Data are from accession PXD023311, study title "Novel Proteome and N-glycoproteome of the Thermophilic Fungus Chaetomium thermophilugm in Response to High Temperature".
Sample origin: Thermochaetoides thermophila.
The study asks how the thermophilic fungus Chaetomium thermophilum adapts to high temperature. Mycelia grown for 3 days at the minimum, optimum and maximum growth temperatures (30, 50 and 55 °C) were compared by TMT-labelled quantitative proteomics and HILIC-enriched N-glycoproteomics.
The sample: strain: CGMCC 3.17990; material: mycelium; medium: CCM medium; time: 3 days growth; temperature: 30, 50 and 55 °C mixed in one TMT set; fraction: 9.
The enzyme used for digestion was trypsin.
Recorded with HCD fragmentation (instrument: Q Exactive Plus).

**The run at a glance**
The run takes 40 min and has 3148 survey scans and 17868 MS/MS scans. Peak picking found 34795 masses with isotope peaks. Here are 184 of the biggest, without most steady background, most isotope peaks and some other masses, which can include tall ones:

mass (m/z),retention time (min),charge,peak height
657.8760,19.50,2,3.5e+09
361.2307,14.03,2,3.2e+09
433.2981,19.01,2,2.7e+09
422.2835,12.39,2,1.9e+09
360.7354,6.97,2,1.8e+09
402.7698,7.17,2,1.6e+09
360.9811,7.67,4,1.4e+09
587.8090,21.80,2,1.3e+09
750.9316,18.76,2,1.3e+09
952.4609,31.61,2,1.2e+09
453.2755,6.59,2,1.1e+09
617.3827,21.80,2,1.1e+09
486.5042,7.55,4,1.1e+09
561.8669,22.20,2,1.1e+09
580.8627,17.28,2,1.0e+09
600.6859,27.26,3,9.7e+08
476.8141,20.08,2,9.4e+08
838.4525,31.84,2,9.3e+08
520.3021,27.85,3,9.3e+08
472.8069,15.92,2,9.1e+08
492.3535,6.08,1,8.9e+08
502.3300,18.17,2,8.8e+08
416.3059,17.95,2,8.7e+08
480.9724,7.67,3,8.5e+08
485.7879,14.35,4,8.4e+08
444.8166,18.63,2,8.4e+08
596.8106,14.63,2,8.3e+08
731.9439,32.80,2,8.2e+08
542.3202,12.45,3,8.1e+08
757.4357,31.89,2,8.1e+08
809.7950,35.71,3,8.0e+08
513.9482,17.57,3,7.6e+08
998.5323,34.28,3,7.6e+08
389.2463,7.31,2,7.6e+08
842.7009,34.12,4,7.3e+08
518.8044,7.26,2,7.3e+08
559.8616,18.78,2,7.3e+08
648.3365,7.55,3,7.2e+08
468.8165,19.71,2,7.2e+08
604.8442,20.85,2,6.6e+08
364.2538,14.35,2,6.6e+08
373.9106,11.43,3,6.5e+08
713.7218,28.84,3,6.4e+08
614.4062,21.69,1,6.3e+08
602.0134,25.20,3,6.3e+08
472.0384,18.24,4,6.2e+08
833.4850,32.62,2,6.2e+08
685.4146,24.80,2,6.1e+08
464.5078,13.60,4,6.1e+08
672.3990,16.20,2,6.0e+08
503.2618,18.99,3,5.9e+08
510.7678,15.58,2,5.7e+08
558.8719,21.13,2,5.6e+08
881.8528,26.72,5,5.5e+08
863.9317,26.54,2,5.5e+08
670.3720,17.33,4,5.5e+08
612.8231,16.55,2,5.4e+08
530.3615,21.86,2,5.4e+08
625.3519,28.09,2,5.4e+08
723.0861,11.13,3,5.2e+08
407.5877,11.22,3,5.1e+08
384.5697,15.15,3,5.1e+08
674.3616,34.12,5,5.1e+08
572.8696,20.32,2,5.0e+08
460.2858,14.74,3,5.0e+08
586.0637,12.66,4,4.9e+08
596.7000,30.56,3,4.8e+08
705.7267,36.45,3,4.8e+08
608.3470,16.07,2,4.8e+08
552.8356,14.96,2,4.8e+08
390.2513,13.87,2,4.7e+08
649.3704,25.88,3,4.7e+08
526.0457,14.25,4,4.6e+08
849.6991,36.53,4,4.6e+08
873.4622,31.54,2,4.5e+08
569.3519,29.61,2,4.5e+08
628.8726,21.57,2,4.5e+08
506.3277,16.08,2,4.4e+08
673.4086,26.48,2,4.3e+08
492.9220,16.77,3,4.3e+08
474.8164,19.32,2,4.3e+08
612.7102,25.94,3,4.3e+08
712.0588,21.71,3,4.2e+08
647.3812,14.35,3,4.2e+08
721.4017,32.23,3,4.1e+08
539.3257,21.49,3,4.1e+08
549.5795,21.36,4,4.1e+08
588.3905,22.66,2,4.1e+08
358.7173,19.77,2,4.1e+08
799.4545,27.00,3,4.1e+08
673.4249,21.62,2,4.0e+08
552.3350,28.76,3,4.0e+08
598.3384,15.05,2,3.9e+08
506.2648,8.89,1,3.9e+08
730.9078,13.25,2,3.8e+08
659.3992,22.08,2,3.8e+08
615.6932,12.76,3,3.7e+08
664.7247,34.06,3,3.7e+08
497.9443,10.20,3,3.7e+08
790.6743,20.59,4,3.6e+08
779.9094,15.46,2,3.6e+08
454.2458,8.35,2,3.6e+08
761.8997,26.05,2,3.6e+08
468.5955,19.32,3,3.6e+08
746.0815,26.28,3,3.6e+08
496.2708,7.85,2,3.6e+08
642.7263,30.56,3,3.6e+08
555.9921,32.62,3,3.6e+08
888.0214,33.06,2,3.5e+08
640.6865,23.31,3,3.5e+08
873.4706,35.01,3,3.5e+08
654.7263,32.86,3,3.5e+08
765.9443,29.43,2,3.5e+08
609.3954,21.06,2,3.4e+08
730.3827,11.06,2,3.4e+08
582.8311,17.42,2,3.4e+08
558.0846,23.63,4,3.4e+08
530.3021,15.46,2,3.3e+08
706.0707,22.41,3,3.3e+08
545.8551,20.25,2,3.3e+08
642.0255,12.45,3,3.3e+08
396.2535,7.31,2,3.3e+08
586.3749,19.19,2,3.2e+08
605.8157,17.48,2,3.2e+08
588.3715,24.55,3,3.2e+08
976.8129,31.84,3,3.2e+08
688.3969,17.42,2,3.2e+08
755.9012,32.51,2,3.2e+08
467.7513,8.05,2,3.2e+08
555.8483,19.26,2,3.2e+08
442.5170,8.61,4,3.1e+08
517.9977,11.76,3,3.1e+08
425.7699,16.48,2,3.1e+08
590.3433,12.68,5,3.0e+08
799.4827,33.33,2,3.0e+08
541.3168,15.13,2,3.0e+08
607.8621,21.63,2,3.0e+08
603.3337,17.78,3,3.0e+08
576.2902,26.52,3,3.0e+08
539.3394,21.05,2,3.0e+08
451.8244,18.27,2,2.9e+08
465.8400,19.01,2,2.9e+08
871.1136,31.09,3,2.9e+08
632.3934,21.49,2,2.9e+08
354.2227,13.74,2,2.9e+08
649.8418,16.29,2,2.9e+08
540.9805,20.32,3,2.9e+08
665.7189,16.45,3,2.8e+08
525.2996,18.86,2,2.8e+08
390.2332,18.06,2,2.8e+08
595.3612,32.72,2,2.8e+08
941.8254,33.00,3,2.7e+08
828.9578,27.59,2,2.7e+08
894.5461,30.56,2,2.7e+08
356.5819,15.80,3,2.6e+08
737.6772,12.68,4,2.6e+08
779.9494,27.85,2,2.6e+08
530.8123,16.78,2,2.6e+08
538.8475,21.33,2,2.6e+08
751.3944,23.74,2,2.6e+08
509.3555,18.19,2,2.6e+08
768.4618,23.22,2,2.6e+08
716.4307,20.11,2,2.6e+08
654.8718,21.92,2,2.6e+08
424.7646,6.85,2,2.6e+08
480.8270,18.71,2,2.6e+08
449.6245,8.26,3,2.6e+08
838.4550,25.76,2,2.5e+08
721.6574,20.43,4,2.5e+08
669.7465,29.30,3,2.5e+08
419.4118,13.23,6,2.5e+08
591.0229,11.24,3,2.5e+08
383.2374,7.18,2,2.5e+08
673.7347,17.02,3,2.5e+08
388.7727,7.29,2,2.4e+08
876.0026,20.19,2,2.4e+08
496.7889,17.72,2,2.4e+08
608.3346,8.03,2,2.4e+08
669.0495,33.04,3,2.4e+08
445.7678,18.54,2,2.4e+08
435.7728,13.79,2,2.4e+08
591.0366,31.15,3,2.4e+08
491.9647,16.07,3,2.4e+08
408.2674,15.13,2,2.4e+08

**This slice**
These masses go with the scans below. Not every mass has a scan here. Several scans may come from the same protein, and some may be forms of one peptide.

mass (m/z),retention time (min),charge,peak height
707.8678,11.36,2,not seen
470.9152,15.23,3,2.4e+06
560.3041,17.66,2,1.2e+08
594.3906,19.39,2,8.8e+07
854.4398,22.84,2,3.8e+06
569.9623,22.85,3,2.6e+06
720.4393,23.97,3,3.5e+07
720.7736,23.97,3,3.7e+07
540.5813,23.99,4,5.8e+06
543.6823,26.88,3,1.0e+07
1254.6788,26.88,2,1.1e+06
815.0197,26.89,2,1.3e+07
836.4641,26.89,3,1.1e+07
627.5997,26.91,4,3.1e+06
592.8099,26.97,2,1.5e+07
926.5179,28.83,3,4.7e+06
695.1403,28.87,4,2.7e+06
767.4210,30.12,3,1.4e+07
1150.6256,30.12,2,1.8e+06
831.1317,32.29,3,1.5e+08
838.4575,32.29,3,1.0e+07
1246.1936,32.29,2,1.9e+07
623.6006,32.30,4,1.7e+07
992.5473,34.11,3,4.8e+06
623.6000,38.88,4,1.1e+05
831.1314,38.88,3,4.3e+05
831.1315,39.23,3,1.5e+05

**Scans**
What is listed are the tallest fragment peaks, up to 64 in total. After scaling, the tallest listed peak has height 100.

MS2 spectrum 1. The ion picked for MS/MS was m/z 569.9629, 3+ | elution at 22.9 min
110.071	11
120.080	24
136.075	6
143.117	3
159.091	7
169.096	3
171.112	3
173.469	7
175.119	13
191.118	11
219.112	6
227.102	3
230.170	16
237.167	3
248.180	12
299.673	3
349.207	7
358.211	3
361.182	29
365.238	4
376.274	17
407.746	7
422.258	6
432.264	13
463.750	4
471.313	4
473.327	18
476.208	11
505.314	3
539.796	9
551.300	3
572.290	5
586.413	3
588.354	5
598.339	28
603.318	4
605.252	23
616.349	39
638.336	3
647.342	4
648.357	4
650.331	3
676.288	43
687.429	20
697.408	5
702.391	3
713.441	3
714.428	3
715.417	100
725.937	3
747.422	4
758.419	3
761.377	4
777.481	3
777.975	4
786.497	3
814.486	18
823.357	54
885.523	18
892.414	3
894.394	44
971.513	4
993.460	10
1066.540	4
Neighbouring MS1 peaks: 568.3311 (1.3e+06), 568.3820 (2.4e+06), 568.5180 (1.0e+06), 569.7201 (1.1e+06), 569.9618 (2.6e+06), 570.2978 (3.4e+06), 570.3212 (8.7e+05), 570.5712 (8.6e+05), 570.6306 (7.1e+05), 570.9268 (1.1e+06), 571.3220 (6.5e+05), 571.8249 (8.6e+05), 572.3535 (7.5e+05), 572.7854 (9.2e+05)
Plausible peptides:
1. (+229.16)-TTPSVVAFAEDGER (99%)
From: Iron-sulfur cluster biogenesis chaperone, mitochondrial (CTHT_0033740, G0S5V3, Chaetomium thermophilum)
Peak identities:
120.080,F immonium
143.117,internal-VA-CO
171.112,internal-VA
175.119,y1
191.118,internal-AF-CO
219.112,internal-AF
230.170,cleaved tag
361.182,y3
432.264,b2
476.208,y4
588.354,a4
598.339,b4-H2O
605.252,y5
616.349,b4
676.288,y6
697.408,b5-H2O
715.417,b5
814.486,b6
823.357,y7
885.523,b7
894.394,y8
993.460,y9

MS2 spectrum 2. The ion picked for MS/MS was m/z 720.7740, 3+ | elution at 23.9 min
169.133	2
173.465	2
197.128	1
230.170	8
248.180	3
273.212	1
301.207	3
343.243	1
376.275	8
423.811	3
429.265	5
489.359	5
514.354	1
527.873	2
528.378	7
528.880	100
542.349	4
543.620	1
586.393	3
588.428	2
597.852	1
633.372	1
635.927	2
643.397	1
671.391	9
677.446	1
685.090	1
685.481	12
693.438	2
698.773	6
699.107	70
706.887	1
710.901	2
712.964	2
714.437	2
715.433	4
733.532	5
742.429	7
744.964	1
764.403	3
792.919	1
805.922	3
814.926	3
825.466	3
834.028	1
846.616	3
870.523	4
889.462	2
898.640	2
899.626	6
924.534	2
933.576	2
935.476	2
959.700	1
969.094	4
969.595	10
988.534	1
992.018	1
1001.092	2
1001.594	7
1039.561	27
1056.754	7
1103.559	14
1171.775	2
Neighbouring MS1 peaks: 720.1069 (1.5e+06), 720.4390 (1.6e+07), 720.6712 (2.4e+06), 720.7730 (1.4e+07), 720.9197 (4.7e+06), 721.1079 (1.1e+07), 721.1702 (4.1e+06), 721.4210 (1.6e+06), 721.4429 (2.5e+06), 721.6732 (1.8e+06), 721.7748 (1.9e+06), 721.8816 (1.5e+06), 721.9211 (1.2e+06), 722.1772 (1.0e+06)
Plausible peptides:
1. (+229.16)-AQLEAM(+15.99)VDPLIK(+229.16)K(+229.16) selected as M+1 (99%)
From: Iron-sulfur cluster biogenesis chaperone, mitochondrial (CTHT_0033740, G0S5V3, Chaetomium thermophilum)
Peak identities:
230.170,cleaved tag
273.212,a1
301.207,b1
376.275,y1
423.811,y3 2+
429.265,b2
514.354,a3
528.880,y5 2+
542.349,b3
586.393,y6 2+
635.927,y7 2+
643.397,a4
671.391,b4
699.107,prec-CH4SO 3+
712.964,y9-CH4SO 2+
714.437,prec-H2O 3+
733.532,y2
742.429,b5
744.964,y9 2+
825.466,b6-CH4SO
846.616,y3
889.462,b6
924.534,b7-CH4SO
959.700,y4
988.534,b7
1039.561,b8-CH4SO
1056.754,y5
1103.559,b8
1171.775,y6

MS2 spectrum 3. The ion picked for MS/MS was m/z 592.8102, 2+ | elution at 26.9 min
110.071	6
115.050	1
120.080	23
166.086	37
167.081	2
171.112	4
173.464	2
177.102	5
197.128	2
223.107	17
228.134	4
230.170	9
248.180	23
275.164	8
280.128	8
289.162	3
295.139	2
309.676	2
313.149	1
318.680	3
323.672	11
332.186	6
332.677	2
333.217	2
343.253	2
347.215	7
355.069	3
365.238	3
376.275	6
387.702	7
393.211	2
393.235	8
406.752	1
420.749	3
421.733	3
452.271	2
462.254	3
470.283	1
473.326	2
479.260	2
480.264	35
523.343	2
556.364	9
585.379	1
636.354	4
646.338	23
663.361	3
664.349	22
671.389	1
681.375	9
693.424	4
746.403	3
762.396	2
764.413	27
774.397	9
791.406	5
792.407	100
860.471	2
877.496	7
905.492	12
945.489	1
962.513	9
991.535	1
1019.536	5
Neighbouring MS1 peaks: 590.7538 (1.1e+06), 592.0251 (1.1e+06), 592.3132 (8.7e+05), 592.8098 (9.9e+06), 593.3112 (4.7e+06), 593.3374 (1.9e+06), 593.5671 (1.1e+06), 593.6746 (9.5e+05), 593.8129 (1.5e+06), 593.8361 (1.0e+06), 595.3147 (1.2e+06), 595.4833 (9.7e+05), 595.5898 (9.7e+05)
Plausible peptides:
1. (+229.16)-YSPSQIGGF (99%)
From: Iron-sulfur cluster biogenesis chaperone, mitochondrial (CTHT_0033740, G0S5V3, Chaetomium thermophilum)
Peak identities:
115.050,internal-GG
120.080,F immonium
166.086,y1
171.112,internal-IG
223.107,y2
228.134,internal-IGG
230.170,cleaved tag
280.128,y3
295.139,internal-PSQ-H2O
313.149,internal-PSQ
365.238,a1
393.211,y4
393.235,b1
452.271,a2
462.254,b2-H2O
480.264,b2
636.354,a4
646.338,b4-H2O
664.349,b4
764.413,a5
774.397,b5-H2O
792.407,b5
877.496,a6
905.492,b6
945.489,b7-NH3
962.513,b7
991.535,a8
1019.536,b8

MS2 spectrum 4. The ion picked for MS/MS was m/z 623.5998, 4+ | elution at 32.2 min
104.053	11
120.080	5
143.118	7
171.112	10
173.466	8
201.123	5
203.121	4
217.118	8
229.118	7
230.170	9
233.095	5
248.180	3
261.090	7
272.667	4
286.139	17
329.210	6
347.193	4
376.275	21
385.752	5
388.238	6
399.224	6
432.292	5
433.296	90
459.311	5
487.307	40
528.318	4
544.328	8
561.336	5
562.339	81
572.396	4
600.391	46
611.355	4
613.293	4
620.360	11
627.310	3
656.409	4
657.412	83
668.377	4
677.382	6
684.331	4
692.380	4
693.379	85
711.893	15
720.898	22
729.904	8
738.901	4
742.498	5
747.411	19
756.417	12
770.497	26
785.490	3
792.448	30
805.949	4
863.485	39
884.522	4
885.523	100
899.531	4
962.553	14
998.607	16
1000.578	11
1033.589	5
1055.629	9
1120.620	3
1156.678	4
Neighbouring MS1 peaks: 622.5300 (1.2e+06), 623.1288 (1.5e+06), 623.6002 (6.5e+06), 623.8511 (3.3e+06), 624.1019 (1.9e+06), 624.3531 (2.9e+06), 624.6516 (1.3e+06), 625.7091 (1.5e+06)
Plausible peptides:
1. (+229.16)-GTVIGIDLGTTNSAVAVMEGK(+229.16) (99%)
From: Iron-sulfur cluster biogenesis chaperone, mitochondrial (CTHT_0033740, G0S5V3, Chaetomium thermophilum)
Peak identities:
104.053,M immonium
143.118,internal-IG-CO
171.112,internal-IG
201.123,internal-TV
229.118,internal-ID
230.170,cleaved tag
233.095,internal-ME-CO
261.090,internal-ME
272.667,y3-H2O 2+
286.139,internal-GID
347.193,y4 2+
376.275,y1
388.238,b2
399.224,internal-IGID
433.296,y2
459.311,a3
487.307,b3
544.328,y3-H2O
562.339,y3
572.396,a4
600.391,b4
657.412,b5
693.379,y4
742.498,a6
770.497,b6
792.448,y5
863.485,y6
885.523,b7
962.553,y7
998.607,b8
1033.589,y8
1055.629,b9
1120.620,y9
1156.678,b10

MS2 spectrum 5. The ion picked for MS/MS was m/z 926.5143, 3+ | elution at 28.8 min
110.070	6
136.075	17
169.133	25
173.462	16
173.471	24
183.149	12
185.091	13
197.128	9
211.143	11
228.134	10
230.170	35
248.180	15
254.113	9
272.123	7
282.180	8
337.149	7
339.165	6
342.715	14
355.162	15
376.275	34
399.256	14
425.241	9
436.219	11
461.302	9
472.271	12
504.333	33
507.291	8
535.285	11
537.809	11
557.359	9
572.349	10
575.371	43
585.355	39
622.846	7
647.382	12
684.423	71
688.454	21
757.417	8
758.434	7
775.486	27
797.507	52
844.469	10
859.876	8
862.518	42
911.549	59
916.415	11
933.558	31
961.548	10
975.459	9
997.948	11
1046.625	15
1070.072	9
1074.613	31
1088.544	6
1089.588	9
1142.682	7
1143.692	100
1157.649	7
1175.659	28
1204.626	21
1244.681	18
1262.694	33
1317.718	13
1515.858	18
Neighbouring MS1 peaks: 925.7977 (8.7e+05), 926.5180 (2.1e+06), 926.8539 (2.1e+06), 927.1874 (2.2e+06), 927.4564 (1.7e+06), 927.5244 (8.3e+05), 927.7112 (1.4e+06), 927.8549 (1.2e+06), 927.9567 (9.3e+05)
Plausible peptides:
1. (+229.16)-GANIVLNYTSPSSTPLASSLAQK(+229.16) (99%)
From: Ketoreductase domain-containing protein (CTHT_0063500, G0SEE9, Chaetomium thermophilum)
Peak identities:
136.075,Y immonium
183.149,internal-PL-CO
185.091,internal-SP
211.143,internal-PL
228.134,internal-NI
230.170,cleaved tag
254.113,internal-SPS-H2O
272.123,internal-SPS
282.180,internal-PLA
376.275,y1
472.271,b3
504.333,y2
557.359,y3-H2O
572.349,y9 2+
575.371,y3
585.355,b4
684.423,b5
688.454,y4
758.434,y13 2+
775.486,y5
797.507,b6
862.518,y6
911.549,b7
933.558,y7
1074.613,b8
1143.692,y9
1157.649,b9-H2O
1175.659,b9
1244.681,b10-H2O
1262.694,b10
1515.858,y13

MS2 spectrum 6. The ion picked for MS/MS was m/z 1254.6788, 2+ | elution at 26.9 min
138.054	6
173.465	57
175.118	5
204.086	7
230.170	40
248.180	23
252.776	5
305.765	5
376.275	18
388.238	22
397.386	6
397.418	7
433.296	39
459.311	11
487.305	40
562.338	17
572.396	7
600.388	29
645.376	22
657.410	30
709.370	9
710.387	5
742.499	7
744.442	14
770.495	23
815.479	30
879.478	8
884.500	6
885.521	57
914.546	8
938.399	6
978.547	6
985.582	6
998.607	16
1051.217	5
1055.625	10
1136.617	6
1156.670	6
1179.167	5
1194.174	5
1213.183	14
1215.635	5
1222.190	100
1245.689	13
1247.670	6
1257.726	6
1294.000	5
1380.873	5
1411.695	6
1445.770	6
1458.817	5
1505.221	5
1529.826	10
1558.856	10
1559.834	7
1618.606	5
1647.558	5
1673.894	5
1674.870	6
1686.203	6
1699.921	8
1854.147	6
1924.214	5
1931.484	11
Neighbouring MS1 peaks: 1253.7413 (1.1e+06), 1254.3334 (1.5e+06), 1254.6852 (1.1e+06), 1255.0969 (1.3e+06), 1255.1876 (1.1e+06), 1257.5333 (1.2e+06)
Plausible peptides:
1. (+229.16)-GTVIGIDLGTTNSAVAVM(+15.99)EGK(+229.16) selected as M+1 (70%)
2. (+229.16)-GTVIGIDLGTTN(+0.98)SAVAVM(+15.99)EGK(+229.16) (20%)
Deamidation and a 13C precursor both add about 1 Da.
From: Iron-sulfur cluster biogenesis chaperone, mitochondrial (CTHT_0033740, G0S5V3, Chaetomium thermophilum)
Peak identities for the leading candidate:
230.170,cleaved tag
376.275,y1
388.238,b2
433.296,y2
459.311,a3
487.305,b3
562.338,y3
572.396,a4
600.388,b4
645.376,y4-CH4SO
657.410,b5
709.370,y4
742.499,a6
744.442,y5-CH4SO
770.495,b6
815.479,y6-CH4SO
879.478,y6
885.521,b7
914.546,y7-CH4SO
978.547,y7
985.582,y8-CH4SO
998.607,b8
1055.625,b9
1136.617,y9
1156.670,b10
1222.190,prec-CH4SO 2+
1257.726,b11
1445.770,y13-CH4SO
1529.826,b14
1558.856,y14-CH4SO
1673.894,y15-CH4SO

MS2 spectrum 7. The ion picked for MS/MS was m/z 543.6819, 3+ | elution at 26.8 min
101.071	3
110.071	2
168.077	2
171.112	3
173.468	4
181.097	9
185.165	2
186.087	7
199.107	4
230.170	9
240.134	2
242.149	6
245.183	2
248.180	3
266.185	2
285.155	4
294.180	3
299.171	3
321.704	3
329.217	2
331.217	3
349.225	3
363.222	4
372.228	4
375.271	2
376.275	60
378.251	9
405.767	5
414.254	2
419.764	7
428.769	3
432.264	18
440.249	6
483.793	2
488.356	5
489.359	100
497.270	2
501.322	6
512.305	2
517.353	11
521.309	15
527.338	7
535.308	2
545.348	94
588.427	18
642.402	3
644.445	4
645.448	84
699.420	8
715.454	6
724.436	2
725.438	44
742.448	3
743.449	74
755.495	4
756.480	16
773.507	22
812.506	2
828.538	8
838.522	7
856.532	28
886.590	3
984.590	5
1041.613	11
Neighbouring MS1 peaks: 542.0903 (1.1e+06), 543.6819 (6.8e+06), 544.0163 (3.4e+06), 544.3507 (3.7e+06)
Plausible peptides:
1. (+229.16)-TTIPTLQGVIK(+229.16) (99%)
From: DUF2264 domain-containing protein (CTHT_0028140, G0S7H3, Chaetomium thermophilum)
Peak identities:
101.071,Q immonium
171.112,internal-PT-CO
181.097,internal-PT-H2O
186.087,internal-QG
199.107,internal-PT
230.170,cleaved tag
242.149,internal-LQ
245.183,y2 2+
285.155,internal-QGV
299.171,internal-LQG
331.217,b1
376.275,y1
414.254,b2-H2O
432.264,b2
440.249,internal-PTLQ
489.359,y2
497.270,internal-PTLQG
517.353,a3
527.338,b3-H2O
545.348,b3
588.427,y3
642.402,b4
645.448,y4
715.454,a5
725.438,b5-H2O
743.449,b5
756.480,y5-NH3
773.507,y5
828.538,a6
838.522,b6-H2O
856.532,b6
886.590,y6
984.590,b7
1041.613,b8

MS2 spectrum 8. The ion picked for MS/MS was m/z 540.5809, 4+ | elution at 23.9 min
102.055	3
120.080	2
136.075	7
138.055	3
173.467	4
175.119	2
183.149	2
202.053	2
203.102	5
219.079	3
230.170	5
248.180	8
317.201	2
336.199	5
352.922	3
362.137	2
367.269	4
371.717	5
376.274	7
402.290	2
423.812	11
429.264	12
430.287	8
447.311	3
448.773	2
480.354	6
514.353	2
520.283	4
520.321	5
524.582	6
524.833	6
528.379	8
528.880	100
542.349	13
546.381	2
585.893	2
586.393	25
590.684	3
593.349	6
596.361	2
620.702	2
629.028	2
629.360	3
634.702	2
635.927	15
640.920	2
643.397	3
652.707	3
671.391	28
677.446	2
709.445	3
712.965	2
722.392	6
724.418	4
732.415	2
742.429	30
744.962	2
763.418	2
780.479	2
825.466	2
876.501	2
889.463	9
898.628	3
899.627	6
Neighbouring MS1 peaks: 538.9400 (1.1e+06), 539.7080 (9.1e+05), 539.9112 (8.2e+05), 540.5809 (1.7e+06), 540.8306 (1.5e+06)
Plausible peptides:
1. (+229.16)-AQLEAM(+15.99)VDPLIK(+229.16)K(+229.16) (99%)
From: Iron-sulfur cluster biogenesis chaperone, mitochondrial (CTHT_0033740, G0S5V3, Chaetomium thermophilum)
Peak identities:
102.055,E immonium
219.079,internal-AM(+15.99)
230.170,cleaved tag
352.922,y5 3+
362.137,internal-M(+15.99)VD
367.269,y2 2+
376.274,y1
423.812,y3 2+
429.264,b2
480.354,y4 2+
514.353,a3
524.582,prec-CH4SO 4+
524.833,prec-CH4SO 4+ M+1
528.880,y5 2+
542.349,b3
586.393,y6 2+
635.927,y7 2+
643.397,a4
671.391,b4
677.446,y8-CH4SO 2+
709.445,y8 2+
712.965,y9-CH4SO 2+
724.418,b5-H2O
742.429,b5
744.962,y9 2+
825.466,b6-CH4SO
889.463,b6

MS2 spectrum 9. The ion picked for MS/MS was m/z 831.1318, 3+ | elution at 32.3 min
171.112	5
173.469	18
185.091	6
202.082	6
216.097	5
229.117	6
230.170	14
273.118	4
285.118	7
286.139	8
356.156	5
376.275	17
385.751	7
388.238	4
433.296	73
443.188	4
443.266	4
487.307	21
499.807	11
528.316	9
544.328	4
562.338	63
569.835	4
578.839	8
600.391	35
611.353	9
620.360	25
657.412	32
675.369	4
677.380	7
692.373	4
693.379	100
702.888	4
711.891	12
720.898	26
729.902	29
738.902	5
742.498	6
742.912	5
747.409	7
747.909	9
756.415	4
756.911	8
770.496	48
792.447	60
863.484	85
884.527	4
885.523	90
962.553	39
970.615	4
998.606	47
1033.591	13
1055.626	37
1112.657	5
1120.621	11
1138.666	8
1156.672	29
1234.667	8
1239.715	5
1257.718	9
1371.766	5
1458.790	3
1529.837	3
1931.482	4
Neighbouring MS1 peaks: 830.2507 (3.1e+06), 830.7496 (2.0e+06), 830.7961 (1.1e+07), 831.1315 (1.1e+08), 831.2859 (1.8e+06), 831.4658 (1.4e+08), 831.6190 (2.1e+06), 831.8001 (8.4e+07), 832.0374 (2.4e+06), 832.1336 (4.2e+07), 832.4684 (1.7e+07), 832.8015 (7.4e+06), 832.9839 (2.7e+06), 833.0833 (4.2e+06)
The same neutral mass as scan 4, in a different charge state and at about the same time. Shared peaks include scan 4's y2, y3, y4, y5, y6, y7, y8 and y9.
Plausible peptides:
1. (+229.16)-GTVIGIDLGTTNSAVAVMEGK(+229.16) (99%)
From: Iron-sulfur cluster biogenesis chaperone, mitochondrial (CTHT_0033740, G0S5V3, Chaetomium thermophilum)
Peak identities:
171.112,internal-IG
202.082,internal-NS
216.097,internal-TN
229.117,internal-ID
230.170,cleaved tag
273.118,internal-NSA
286.139,internal-GID
376.275,y1
388.238,b2
433.296,y2
487.307,b3
544.328,y3-H2O
562.338,y3
600.391,b4
657.412,b5
675.369,y4-H2O
693.379,y4
742.498,a6
770.496,b6
792.447,y5
863.484,y6
885.523,b7
962.553,y7
970.615,a8
998.606,b8
1033.591,y8
1055.626,b9
1120.621,y9
1138.666,b10-H2O
1156.672,b10
1234.667,y10
1239.715,b11-H2O
1257.718,b11
1371.766,b12
1458.790,b13
1529.837,b14

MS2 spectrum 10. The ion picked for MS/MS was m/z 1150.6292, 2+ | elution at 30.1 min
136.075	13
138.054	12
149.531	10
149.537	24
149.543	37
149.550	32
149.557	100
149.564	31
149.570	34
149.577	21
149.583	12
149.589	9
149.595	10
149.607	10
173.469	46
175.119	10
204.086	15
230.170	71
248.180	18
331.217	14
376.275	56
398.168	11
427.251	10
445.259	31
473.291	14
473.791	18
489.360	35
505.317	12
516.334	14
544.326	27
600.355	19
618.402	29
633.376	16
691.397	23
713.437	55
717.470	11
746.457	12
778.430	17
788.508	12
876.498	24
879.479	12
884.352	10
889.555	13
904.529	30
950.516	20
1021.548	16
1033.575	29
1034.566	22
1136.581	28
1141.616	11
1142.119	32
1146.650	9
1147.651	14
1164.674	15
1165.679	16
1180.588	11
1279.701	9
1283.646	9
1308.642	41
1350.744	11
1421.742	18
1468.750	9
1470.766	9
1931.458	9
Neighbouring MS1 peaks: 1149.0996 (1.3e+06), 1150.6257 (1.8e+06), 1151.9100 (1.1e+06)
Plausible peptides:
1. (+229.16)-SQVFSTAADFQTAVEIK(+229.16) (99%)
From: Iron-sulfur cluster biogenesis chaperone, mitochondrial (CTHT_0033740, G0S5V3, Chaetomium thermophilum)
Peak identities:
230.170,cleaved tag
376.275,y1
427.251,b2-H2O
445.259,b2
489.360,y2
516.334,a3
544.326,b3
618.402,y3
691.397,b4
717.470,y4
778.430,b5
788.508,y5
879.479,b6
889.555,y6
950.516,b7
1021.548,b8
1136.581,b9
1141.616,prec-H2O 2+
1142.119,prec-NH3 2+
1147.651,y8-NH3
1164.674,y8
1165.679,y8 M+1
1279.701,y9
1283.646,b10
1350.744,y10

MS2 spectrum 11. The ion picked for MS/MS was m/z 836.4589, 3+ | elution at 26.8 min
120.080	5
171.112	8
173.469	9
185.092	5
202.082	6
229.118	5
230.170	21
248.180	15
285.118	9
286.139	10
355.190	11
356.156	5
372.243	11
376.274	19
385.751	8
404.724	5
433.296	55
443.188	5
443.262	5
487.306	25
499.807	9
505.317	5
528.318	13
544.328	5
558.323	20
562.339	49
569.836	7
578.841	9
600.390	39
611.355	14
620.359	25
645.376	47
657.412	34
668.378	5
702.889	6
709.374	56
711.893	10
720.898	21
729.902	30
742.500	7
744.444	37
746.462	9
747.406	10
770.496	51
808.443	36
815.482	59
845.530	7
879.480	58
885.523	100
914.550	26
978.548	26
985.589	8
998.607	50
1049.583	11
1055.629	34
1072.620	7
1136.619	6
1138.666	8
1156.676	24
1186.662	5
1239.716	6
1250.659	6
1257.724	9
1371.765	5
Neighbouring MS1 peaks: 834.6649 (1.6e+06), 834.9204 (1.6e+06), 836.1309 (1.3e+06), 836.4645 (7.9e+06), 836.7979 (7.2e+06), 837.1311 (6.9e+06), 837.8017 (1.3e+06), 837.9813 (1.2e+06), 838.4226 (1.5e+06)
Compared with scan 9, the neutral mass is about 15.98 Da heavier. Shared peaks include that scan's b8, b9, b10, b11, b12, y1, y2 and y3. Moved by the same mass: scan 9's y4 to 709.374, y5 to 808.443, y6 to 879.480, y7 to 978.548, y8 to 1049.583.
Plausible peptides:
1. (+229.16)-GTVIGIDLGTTNSAVAVM(+15.99)EGK(+229.16) (99%)
From: Iron-sulfur cluster biogenesis chaperone, mitochondrial (CTHT_0033740, G0S5V3, Chaetomium thermophilum)
Peak identities:
171.112,internal-IG
202.082,internal-NS
229.118,internal-ID
230.170,cleaved tag
286.139,internal-GID
355.190,y4 2+
376.274,y1
404.724,y5 2+
433.296,y2
487.306,b3
544.328,y3-H2O
562.339,y3
600.390,b4
645.376,y4-CH4SO
657.412,b5
709.374,y4
742.500,a6
744.444,y5-CH4SO
770.496,b6
808.443,y5
815.482,y6-CH4SO
879.480,y6
885.523,b7
914.550,y7-CH4SO
978.548,y7
985.589,y8-CH4SO
998.607,b8
1049.583,y8
1055.629,b9
1072.620,y9-CH4SO
1136.619,y9
1138.666,b10-H2O
1156.676,b10
1186.662,y10-CH4SO
1239.716,b11-H2O
1250.659,y10
1257.724,b11
1371.765,b12

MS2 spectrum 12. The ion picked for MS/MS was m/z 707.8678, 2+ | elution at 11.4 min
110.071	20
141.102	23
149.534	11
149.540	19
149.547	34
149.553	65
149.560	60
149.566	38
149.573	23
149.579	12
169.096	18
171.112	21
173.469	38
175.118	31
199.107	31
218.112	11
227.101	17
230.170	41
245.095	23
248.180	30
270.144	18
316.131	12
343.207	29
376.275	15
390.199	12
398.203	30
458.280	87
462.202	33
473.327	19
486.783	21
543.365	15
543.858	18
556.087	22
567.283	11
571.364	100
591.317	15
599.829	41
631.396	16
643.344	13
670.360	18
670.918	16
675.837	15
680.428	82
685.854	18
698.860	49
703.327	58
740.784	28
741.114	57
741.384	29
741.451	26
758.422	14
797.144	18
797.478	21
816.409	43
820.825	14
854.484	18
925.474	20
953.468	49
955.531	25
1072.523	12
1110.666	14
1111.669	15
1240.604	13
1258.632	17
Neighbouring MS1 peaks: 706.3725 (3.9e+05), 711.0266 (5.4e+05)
Plausible peptides:
1. (+42.01)-SSPETLATSRPAR (80%)
From: NEDD8-activating enzyme E1 catalytic subunit (CTHT_0057060, G0SCF8, Chaetomium thermophilum), if the peptide is right
Peak identities:
175.118,y1
343.207,y3
486.783,y9 2+
591.317,y11-NH3 2+
599.829,y11 2+
643.344,y12 2+
670.360,y6-NH3
698.860,prec-H2O 2+
758.422,y7
854.484,y8-NH3
955.531,y9-NH3
1072.523,b10
1240.604,b12

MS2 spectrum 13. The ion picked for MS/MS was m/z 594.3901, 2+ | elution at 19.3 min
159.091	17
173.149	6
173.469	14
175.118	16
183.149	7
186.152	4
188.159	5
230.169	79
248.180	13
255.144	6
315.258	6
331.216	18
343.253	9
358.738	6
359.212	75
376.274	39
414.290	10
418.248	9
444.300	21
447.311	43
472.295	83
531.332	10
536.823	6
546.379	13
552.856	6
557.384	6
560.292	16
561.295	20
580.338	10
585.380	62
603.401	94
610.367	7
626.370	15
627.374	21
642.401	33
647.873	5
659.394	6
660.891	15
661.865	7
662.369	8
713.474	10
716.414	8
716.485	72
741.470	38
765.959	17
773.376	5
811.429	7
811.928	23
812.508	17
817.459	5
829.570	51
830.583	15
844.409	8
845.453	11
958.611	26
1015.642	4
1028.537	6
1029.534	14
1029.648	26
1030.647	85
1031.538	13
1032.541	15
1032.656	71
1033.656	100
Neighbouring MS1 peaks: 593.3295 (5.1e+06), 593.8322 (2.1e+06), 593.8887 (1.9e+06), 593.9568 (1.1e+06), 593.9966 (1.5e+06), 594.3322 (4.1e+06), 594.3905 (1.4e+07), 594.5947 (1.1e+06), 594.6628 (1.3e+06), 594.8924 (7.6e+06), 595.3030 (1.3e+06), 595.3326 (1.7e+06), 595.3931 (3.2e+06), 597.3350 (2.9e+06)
Plausible peptides:
1. (+229.16)-EIIGVAK(+229.16) (99%)
From: Adenylosuccinate synthetase (CTHT_0026290, G0S6I0, Chaetomium thermophilum)
Peak identities:
230.169,cleaved tag
331.216,a1
359.212,b1
376.274,y1
444.300,a2
447.311,y2
472.295,b2
546.379,y3
557.384,a3
585.380,b3
603.401,y4
642.401,b4
713.474,a5
716.485,y5
741.470,b5
812.508,b6
829.570,y6

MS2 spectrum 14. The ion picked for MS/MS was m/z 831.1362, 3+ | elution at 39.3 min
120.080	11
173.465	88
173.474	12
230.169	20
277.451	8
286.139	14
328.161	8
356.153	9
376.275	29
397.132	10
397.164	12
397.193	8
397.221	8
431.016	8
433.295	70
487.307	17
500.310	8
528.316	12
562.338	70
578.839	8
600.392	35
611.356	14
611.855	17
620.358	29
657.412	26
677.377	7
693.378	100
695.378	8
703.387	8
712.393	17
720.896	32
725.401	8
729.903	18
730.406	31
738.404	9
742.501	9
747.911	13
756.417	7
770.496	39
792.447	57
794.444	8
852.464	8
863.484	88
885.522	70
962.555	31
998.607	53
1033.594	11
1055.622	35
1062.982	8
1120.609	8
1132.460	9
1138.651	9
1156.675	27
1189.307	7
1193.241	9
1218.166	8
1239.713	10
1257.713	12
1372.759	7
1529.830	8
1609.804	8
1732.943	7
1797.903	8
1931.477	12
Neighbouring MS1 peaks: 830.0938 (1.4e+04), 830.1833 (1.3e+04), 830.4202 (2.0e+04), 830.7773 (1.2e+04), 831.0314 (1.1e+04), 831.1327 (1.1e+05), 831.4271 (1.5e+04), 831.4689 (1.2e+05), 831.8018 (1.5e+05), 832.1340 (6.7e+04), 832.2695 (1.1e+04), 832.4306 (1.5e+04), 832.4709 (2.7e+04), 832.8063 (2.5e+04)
The same precursor as scan 9, but 7 min later. The peaks in common include scan 9's y1, y2, y3, y4, y5, y6, y7 and y8.
Plausible peptides:
1. (+229.16)-GTVIGIDLGTTNSAVAVMEGK(+229.16) (90%)
From: Iron-sulfur cluster biogenesis chaperone, mitochondrial (CTHT_0033740, G0S5V3, Chaetomium thermophilum)
Peak identities:
230.169,cleaved tag
286.139,internal-GID
376.275,y1
433.295,y2
487.307,b3
562.338,y3
600.392,b4
657.412,b5
693.378,y4
742.501,a6
770.496,b6
792.447,y5
863.484,y6
885.522,b7
962.555,y7
998.607,b8
1033.594,y8
1055.622,b9
1156.675,b10
1239.713,b11-H2O
1257.713,b11
1529.830,b14

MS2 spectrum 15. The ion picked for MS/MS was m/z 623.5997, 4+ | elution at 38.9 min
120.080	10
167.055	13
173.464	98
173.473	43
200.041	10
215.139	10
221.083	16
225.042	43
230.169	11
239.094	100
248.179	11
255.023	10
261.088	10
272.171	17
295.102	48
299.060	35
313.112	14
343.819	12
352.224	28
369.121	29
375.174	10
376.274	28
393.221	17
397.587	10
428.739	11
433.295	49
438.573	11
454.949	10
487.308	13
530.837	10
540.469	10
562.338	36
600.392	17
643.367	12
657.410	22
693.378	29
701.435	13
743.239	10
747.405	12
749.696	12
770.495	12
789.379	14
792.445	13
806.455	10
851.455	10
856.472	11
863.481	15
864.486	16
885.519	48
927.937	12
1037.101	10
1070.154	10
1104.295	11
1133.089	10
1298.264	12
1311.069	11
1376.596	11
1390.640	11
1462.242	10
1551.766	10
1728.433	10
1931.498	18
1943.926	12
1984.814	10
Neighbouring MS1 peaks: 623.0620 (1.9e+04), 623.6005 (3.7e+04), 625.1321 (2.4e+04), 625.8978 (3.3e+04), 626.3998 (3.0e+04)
The same precursor as scan 4, but 7 min later. Shared peaks include that scan's b6, b7, y1, y2, y3, y4, y5 and y6.
Plausible peptides:
1. (+229.16)-GTVIGIDLGTTNSAVAVMEGK(+229.16) (99%)
From: Iron-sulfur cluster biogenesis chaperone, mitochondrial (CTHT_0033740, G0S5V3, Chaetomium thermophilum)
Peak identities:
230.169,cleaved tag
376.274,y1
433.295,y2
487.308,b3
562.338,y3
600.392,b4
657.410,b5
693.378,y4
770.495,b6
792.445,y5
863.481,y6
864.486,y6 M+1
885.519,b7

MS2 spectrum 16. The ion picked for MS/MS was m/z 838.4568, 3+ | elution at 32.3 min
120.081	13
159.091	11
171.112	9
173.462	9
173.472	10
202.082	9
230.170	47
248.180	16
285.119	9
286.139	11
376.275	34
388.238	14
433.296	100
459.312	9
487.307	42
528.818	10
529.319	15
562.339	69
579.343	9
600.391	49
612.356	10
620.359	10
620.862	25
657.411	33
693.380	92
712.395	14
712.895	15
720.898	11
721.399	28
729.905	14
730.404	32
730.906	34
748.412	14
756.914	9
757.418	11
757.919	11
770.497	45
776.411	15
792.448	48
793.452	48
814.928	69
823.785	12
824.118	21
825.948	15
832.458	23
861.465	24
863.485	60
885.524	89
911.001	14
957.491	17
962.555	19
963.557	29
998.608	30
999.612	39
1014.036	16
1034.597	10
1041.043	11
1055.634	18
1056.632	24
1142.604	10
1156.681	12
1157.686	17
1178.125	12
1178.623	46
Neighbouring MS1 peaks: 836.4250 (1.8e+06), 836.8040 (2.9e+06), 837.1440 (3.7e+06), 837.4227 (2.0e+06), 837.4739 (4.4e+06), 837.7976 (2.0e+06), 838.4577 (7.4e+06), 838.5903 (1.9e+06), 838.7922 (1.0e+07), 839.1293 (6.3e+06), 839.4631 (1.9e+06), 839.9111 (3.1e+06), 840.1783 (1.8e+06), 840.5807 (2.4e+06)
Plausible peptides: no reliable match

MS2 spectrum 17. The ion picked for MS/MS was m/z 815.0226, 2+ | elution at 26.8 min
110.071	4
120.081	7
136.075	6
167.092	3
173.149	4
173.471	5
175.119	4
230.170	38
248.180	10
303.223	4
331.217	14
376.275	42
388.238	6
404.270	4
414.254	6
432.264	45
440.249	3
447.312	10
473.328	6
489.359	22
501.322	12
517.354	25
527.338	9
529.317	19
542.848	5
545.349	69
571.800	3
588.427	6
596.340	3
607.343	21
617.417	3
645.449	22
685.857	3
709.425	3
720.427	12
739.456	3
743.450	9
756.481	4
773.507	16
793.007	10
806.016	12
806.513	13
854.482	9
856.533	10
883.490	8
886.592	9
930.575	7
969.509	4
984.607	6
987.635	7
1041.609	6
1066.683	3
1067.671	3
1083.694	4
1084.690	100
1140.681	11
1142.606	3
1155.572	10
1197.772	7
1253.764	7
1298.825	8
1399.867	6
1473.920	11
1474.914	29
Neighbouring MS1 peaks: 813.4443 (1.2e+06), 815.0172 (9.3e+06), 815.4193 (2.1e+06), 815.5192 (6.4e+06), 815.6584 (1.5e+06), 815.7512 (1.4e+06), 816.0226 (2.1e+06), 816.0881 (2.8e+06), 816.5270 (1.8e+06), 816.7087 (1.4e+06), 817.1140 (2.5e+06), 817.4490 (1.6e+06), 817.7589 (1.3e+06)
The same neutral mass as scan 7, at another charge and at about the same time. Shared peaks include scan 7's b6, b8, y1, y2, y3, y4, y5 and y6.
Plausible peptides:
1. (+229.16)-TTIPTLQGVIK(+229.16) (99%)
From: DUF2264 domain-containing protein (CTHT_0028140, G0S7H3, Chaetomium thermophilum)
Peak identities:
230.170,cleaved tag
303.223,a1
331.217,b1
376.275,y1
404.270,a2
414.254,b2-H2O
432.264,b2
440.249,internal-PTLQ
489.359,y2
517.354,a3
527.338,b3-H2O
542.848,y8 2+
545.349,b3
588.427,y3
596.340,internal-PTLQGV
645.449,y4
743.450,b5
756.481,y5-NH3
773.507,y5
806.016,prec-H2O 2+
806.513,prec-NH3 2+
856.533,b6
886.592,y6
987.635,y7
1041.609,b8
1066.683,y8-H2O
1067.671,y8-NH3
1084.690,y8
1140.681,b9
1197.772,y9
1253.764,b10
1298.825,y10

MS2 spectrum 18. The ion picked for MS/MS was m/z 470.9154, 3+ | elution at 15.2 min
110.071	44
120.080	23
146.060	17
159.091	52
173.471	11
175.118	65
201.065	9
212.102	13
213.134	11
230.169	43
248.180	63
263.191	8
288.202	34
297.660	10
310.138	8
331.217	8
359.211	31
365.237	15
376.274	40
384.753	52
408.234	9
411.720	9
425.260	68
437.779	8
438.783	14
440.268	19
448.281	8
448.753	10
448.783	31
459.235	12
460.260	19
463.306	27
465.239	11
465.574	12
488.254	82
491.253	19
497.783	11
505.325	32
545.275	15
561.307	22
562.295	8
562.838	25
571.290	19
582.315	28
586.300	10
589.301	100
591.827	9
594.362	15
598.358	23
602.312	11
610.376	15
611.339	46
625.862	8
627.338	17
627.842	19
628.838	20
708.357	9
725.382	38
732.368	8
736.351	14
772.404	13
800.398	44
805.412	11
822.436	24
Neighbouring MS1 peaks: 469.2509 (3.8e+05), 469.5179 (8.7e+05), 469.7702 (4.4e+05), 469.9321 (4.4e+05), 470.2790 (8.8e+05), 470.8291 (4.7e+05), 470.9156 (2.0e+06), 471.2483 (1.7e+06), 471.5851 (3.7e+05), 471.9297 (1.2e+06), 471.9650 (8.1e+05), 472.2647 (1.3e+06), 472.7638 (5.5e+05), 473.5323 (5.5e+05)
Plausible peptides:
1. (+229.16)-EETPNWHIR (99%)
From: DUF2264 domain-containing protein (CTHT_0028140, G0S7H3, Chaetomium thermophilum)
Peak identities:
110.071,H immonium
159.091,W immonium
175.118,y1
212.102,internal-PN
213.134,y3 2+
230.169,cleaved tag
288.202,y2
297.660,y4-NH3 2+
331.217,a1
359.211,b1
408.234,y3-NH3
411.720,y6 2+
425.260,y3
460.260,a2
465.239,prec-NH3 3+
465.574,prec-NH3 3+ M+1
488.254,b2
561.307,a3
571.290,b3-H2O
589.301,b3
611.339,y4
708.357,y5-NH3
725.382,y5
772.404,a5
800.398,b5
805.412,y6-NH3
822.436,y6

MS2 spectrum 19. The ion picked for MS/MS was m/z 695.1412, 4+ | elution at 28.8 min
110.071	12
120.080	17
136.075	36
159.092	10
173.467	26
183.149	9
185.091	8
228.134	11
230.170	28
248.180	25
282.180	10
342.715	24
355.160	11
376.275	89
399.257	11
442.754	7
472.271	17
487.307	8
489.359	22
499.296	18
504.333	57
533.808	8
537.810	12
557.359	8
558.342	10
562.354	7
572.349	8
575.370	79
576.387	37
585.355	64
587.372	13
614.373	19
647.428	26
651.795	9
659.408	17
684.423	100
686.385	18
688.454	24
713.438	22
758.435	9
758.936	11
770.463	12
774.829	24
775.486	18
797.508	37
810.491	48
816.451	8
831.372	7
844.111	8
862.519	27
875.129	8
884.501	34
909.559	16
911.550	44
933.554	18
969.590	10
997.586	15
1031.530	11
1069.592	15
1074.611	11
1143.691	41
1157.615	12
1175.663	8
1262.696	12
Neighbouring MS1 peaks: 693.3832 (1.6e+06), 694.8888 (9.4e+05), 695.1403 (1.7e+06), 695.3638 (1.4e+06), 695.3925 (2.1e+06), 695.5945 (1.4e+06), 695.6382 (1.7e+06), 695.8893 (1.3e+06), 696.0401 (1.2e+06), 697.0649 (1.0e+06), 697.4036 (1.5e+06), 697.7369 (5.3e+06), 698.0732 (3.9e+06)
Same neutral mass as scan 5, in a different charge state and at about the same time. Recurring here: scan 5's y3, y4, y5, y6, y7, y9, y9 2+ and y13 2+.
Plausible peptides:
1. (+229.16)-GANIVLNYTSPSSTPLASSLAQK(+229.16) (99%)
From: Ketoreductase domain-containing protein (CTHT_0063500, G0SEE9, Chaetomium thermophilum)
Peak identities:
136.075,Y immonium
185.091,internal-SP
228.134,internal-NI
230.170,cleaved tag
282.180,internal-PLA
376.275,y1
472.271,b3
487.307,y2-NH3
504.333,y2
557.359,y3-H2O
558.342,y3-NH3
572.349,y9 2+
575.370,y3
585.355,b4
684.423,b5
688.454,y4
758.435,y13 2+
758.936,y13 2+ M+1
775.486,y5
797.508,b6
862.519,y6
911.550,b7
933.554,y7
1074.611,b8
1143.691,y9
1175.663,b9
1262.696,b10

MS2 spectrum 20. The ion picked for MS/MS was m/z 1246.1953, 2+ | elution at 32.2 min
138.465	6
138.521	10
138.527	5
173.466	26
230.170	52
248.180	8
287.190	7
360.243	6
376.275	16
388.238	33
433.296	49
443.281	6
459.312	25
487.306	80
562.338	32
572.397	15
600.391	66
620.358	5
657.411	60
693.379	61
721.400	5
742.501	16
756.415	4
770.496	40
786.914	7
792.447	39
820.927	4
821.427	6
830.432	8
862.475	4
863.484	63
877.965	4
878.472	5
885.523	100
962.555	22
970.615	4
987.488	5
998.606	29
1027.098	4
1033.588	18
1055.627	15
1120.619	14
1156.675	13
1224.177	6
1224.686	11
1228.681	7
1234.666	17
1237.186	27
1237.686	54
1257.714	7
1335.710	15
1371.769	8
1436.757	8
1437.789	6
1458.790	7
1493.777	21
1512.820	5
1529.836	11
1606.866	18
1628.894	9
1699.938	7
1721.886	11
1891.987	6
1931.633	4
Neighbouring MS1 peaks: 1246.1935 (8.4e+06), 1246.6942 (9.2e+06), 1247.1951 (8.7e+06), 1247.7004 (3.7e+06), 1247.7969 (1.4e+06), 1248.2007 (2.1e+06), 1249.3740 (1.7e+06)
The same neutral mass as scan 9, at another charge and at about the same time. Shared peaks include that scan's y3, y4, y5, y6, y7, y8, y9 and y10.
Plausible peptides:
1. (+229.16)-GTVIGIDLGTTNSAVAVMEGK(+229.16) (99%)
From: Iron-sulfur cluster biogenesis chaperone, mitochondrial (CTHT_0033740, G0S5V3, Chaetomium thermophilum)
Peak identities:
230.170,cleaved tag
287.190,b1
360.243,a2
376.275,y1
388.238,b2
433.296,y2
459.312,a3
487.306,b3
562.338,y3
572.397,a4
600.391,b4
657.411,b5
693.379,y4
742.501,a6
770.496,b6
792.447,y5
863.484,y6
885.523,b7
962.555,y7
970.615,a8
998.606,b8
1033.588,y8
1055.627,b9
1120.619,y9
1156.675,b10
1234.666,y10
1237.186,prec-H2O 2+
1237.686,prec-NH3 2+
1257.714,b11
1335.710,y11
1371.769,b12
1436.757,y12
1458.790,b13
1493.777,y13
1529.836,b14
1606.866,y14
1628.894,b15
1699.938,b16
1721.886,y15
1891.987,y17

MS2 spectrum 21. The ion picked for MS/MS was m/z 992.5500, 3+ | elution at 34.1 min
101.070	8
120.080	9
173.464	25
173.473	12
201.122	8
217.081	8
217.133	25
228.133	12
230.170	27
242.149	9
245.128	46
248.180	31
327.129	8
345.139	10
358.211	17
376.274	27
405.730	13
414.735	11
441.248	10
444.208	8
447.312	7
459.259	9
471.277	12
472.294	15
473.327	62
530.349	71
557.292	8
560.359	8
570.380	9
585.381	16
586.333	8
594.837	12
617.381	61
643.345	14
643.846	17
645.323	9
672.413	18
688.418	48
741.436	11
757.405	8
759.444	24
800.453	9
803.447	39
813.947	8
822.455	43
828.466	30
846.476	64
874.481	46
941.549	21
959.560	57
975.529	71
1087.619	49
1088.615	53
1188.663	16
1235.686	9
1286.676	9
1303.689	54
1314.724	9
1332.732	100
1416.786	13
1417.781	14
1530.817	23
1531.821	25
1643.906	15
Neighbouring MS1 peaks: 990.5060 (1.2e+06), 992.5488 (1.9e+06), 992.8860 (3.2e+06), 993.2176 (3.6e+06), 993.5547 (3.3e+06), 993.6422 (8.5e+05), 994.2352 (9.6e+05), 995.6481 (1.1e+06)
Plausible peptides:
1. (+229.16)-IELSSSLQTDINLPFITADASGPK(+229.16) (99%)
From: Iron-sulfur cluster biogenesis chaperone, mitochondrial (CTHT_0033740, G0S5V3, Chaetomium thermophilum)
Peak identities:
101.070,Q immonium
120.080,F immonium
201.122,internal-LS
217.081,internal-TD
217.133,internal-PF-CO
228.133,internal-IN
230.170,cleaved tag
242.149,internal-LQ
245.128,internal-PF
327.129,internal-QTD-H2O
345.139,internal-QTD
358.211,internal-LPF
376.274,y1
444.208,internal-TDIN
459.259,internal-PFIT
472.294,b2
473.327,y2
530.349,y3
585.381,b3
617.381,y4
645.323,internal-PFITAD
672.413,b4
688.418,y5
741.436,b5-H2O
759.444,b5
803.447,y6
828.466,b6-H2O
846.476,b6
874.481,y7
941.549,b7-H2O
959.560,b7
975.529,y8
1087.619,b8
1088.615,y9
1188.663,b9
1235.686,y10
1286.676,b10-NH3
1303.689,b10
1314.724,y11-H2O
1332.732,y11
1416.786,b11
1417.781,b11 M+1
1530.817,b12
1531.821,b12 M+1
1643.906,b13

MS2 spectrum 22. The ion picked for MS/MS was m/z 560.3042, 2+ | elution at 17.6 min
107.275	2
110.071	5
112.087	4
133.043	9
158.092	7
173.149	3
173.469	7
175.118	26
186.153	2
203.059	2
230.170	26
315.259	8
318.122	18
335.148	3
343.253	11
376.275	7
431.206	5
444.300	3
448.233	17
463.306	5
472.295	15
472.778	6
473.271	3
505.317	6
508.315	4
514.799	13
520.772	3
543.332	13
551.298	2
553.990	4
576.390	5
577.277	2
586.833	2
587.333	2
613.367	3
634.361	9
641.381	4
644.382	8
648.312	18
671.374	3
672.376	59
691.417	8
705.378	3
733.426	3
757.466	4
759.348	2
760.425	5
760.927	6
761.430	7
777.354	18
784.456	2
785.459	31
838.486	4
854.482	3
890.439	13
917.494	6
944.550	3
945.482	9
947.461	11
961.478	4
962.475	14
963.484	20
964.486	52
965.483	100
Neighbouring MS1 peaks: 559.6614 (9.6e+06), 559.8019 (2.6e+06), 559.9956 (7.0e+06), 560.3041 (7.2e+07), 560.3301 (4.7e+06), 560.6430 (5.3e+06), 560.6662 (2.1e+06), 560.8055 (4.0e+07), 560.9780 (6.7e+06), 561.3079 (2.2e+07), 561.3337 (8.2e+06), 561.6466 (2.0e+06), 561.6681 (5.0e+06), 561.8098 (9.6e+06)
Plausible peptides:
1. (+229.16)-LEAELC(+57.02)R (99%)
From: LysM domain-containing protein (CTHT_0025200, G0S5W8, Chaetomium thermophilum)
Peak identities:
112.087,R-NH3 immonium
133.043,C(cam) immonium
158.092,y1-NH3
175.118,y1
230.170,cleaved tag
315.259,a1
318.122,y2-NH3
335.148,y2
343.253,b1
431.206,y3-NH3
444.300,a2
448.233,y3
472.295,b2
543.332,b3
551.298,prec-H2O 2+
577.277,y4
644.382,a4
648.312,y5
672.376,b4
757.466,a5
759.348,y6-H2O
777.354,y6
785.459,b5
917.494,a6
945.482,b6

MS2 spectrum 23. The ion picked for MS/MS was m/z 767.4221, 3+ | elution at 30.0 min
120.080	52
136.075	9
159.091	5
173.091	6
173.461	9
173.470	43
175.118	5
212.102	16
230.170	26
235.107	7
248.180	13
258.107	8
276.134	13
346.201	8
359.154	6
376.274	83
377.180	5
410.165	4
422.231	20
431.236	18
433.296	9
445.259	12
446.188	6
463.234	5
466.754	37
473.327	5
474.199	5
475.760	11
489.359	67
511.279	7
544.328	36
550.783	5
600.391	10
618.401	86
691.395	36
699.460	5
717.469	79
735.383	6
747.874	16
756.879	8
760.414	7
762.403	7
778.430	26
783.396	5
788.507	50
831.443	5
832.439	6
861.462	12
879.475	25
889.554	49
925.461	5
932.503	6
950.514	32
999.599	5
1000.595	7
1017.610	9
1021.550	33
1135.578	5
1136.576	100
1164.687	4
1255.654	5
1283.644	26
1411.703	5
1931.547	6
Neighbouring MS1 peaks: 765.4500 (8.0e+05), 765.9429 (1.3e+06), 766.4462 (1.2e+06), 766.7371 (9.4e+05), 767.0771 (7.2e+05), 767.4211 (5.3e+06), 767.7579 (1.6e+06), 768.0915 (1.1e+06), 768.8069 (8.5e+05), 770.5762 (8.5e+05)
The same neutral mass as scan 10, at another charge and at about the same time. Shared peaks include that scan's b10, y1, y2, y3, y4, y5, y6 and y8.
Plausible peptides:
1. (+229.16)-SQVFSTAADFQTAVEIK(+229.16) (99%)
From: Iron-sulfur cluster biogenesis chaperone, mitochondrial (CTHT_0033740, G0S5V3, Chaetomium thermophilum)
Peak identities:
120.080,F immonium
173.091,internal-TA
230.170,cleaved tag
235.107,internal-FS
258.107,internal-AAD
276.134,internal-FQ
359.154,internal-TAAD
376.274,y1
377.180,internal-FQT
445.259,b2
489.359,y2
544.328,b3
600.391,y3-H2O
618.401,y3
691.395,b4
699.460,y4-H2O
717.469,y4
760.414,b5-H2O
778.430,b5
788.507,y5
861.462,b6-H2O
879.475,b6
889.554,y6
932.503,b7-H2O
950.514,b7
999.599,y7-H2O
1000.595,y7-NH3
1017.610,y7
1021.550,b8
1136.576,b9
1164.687,y8
1255.654,a10
1283.644,b10
1411.703,b11

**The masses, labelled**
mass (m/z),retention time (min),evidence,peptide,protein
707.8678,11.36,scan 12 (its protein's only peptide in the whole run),(+42.01)-SSPETLATSRPAR (uncertain),"NEDD8-activating enzyme E1 catalytic subunit (G0SCF8), if the peptide is right (rests on one peptide)"
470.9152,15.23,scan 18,(+229.16)-EETPNWHIR,DUF2264 domain-containing protein (G0S7H3)
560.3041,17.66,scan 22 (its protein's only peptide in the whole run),(+229.16)-LEAELC(+57.02)R,LysM domain-containing protein (G0S5W8) (rests on one peptide)
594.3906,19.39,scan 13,(+229.16)-EIIGVAK(+229.16),Adenylosuccinate synthetase (G0S6I0)
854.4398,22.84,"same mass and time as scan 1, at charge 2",(+229.16)-TTPSVVAFAEDGER,"Iron-sulfur cluster biogenesis chaperone, mitochondrial (G0S5V3)"
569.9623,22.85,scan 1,(+229.16)-TTPSVVAFAEDGER,"Iron-sulfur cluster biogenesis chaperone, mitochondrial (G0S5V3)"
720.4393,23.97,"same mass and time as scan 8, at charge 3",(+229.16)-AQLEAM(+15.99)VDPLIK(+229.16)K(+229.16),"Iron-sulfur cluster biogenesis chaperone, mitochondrial (G0S5V3)"
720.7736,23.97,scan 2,(+229.16)-AQLEAM(+15.99)VDPLIK(+229.16)K(+229.16) selected as M+1,"Iron-sulfur cluster biogenesis chaperone, mitochondrial (G0S5V3)"
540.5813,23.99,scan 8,(+229.16)-AQLEAM(+15.99)VDPLIK(+229.16)K(+229.16),"Iron-sulfur cluster biogenesis chaperone, mitochondrial (G0S5V3)"
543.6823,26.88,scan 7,(+229.16)-TTIPTLQGVIK(+229.16),DUF2264 domain-containing protein (G0S7H3)
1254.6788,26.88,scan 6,(+229.16)-GTVIGIDLGTTNSAVAVM(+15.99)EGK(+229.16) selected as M+1 (uncertain),"Iron-sulfur cluster biogenesis chaperone, mitochondrial (G0S5V3)"
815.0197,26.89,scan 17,(+229.16)-TTIPTLQGVIK(+229.16),DUF2264 domain-containing protein (G0S7H3)
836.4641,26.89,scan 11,(+229.16)-GTVIGIDLGTTNSAVAVM(+15.99)EGK(+229.16),"Iron-sulfur cluster biogenesis chaperone, mitochondrial (G0S5V3)"
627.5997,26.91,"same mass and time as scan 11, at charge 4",(+229.16)-GTVIGIDLGTTNSAVAVM(+15.99)EGK(+229.16),"Iron-sulfur cluster biogenesis chaperone, mitochondrial (G0S5V3)"
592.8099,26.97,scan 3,(+229.16)-YSPSQIGGF,"Iron-sulfur cluster biogenesis chaperone, mitochondrial (G0S5V3)"
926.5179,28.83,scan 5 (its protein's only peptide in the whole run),(+229.16)-GANIVLNYTSPSSTPLASSLAQK(+229.16),Ketoreductase domain-containing protein (G0SEE9) (rests on one peptide)
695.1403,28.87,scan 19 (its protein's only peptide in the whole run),(+229.16)-GANIVLNYTSPSSTPLASSLAQK(+229.16),Ketoreductase domain-containing protein (G0SEE9) (rests on one peptide)
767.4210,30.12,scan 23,(+229.16)-SQVFSTAADFQTAVEIK(+229.16),"Iron-sulfur cluster biogenesis chaperone, mitochondrial (G0S5V3)"
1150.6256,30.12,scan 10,(+229.16)-SQVFSTAADFQTAVEIK(+229.16),"Iron-sulfur cluster biogenesis chaperone, mitochondrial (G0S5V3)"
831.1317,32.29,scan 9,(+229.16)-GTVIGIDLGTTNSAVAVMEGK(+229.16),"Iron-sulfur cluster biogenesis chaperone, mitochondrial (G0S5V3)"
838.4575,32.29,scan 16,not assigned,-
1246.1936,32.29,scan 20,(+229.16)-GTVIGIDLGTTNSAVAVMEGK(+229.16),"Iron-sulfur cluster biogenesis chaperone, mitochondrial (G0S5V3)"
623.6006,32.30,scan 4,(+229.16)-GTVIGIDLGTTNSAVAVMEGK(+229.16),"Iron-sulfur cluster biogenesis chaperone, mitochondrial (G0S5V3)"
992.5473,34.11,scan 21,(+229.16)-IELSSSLQTDINLPFITADASGPK(+229.16),"Iron-sulfur cluster biogenesis chaperone, mitochondrial (G0S5V3)"
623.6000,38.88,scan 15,(+229.16)-GTVIGIDLGTTNSAVAVMEGK(+229.16),"Iron-sulfur cluster biogenesis chaperone, mitochondrial (G0S5V3)"
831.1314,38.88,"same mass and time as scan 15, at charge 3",(+229.16)-GTVIGIDLGTTNSAVAVMEGK(+229.16),"Iron-sulfur cluster biogenesis chaperone, mitochondrial (G0S5V3)"
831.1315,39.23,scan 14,(+229.16)-GTVIGIDLGTTNSAVAVMEGK(+229.16),"Iron-sulfur cluster biogenesis chaperone, mitochondrial (G0S5V3)"

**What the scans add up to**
- Scans 1, 2, 3, 4, 6, 8, 9, 10, 11, 14, 15, 20, 21 and 23: 6 peptides of Iron-sulfur cluster biogenesis chaperone, mitochondrial (CTHT_0033740, G0S5V3, Chaetomium thermophilum). These scans cover residues 41-61, 74-87, 149-157, 305-328, 337-349 and 457-473 of its 663 residues.
- Scans 7, 17 and 18: 2 peptides of DUF2264 domain-containing protein (CTHT_0028140, G0S7H3, Chaetomium thermophilum). These scans cover residues 507-515 and 622-632 of its 677 residues.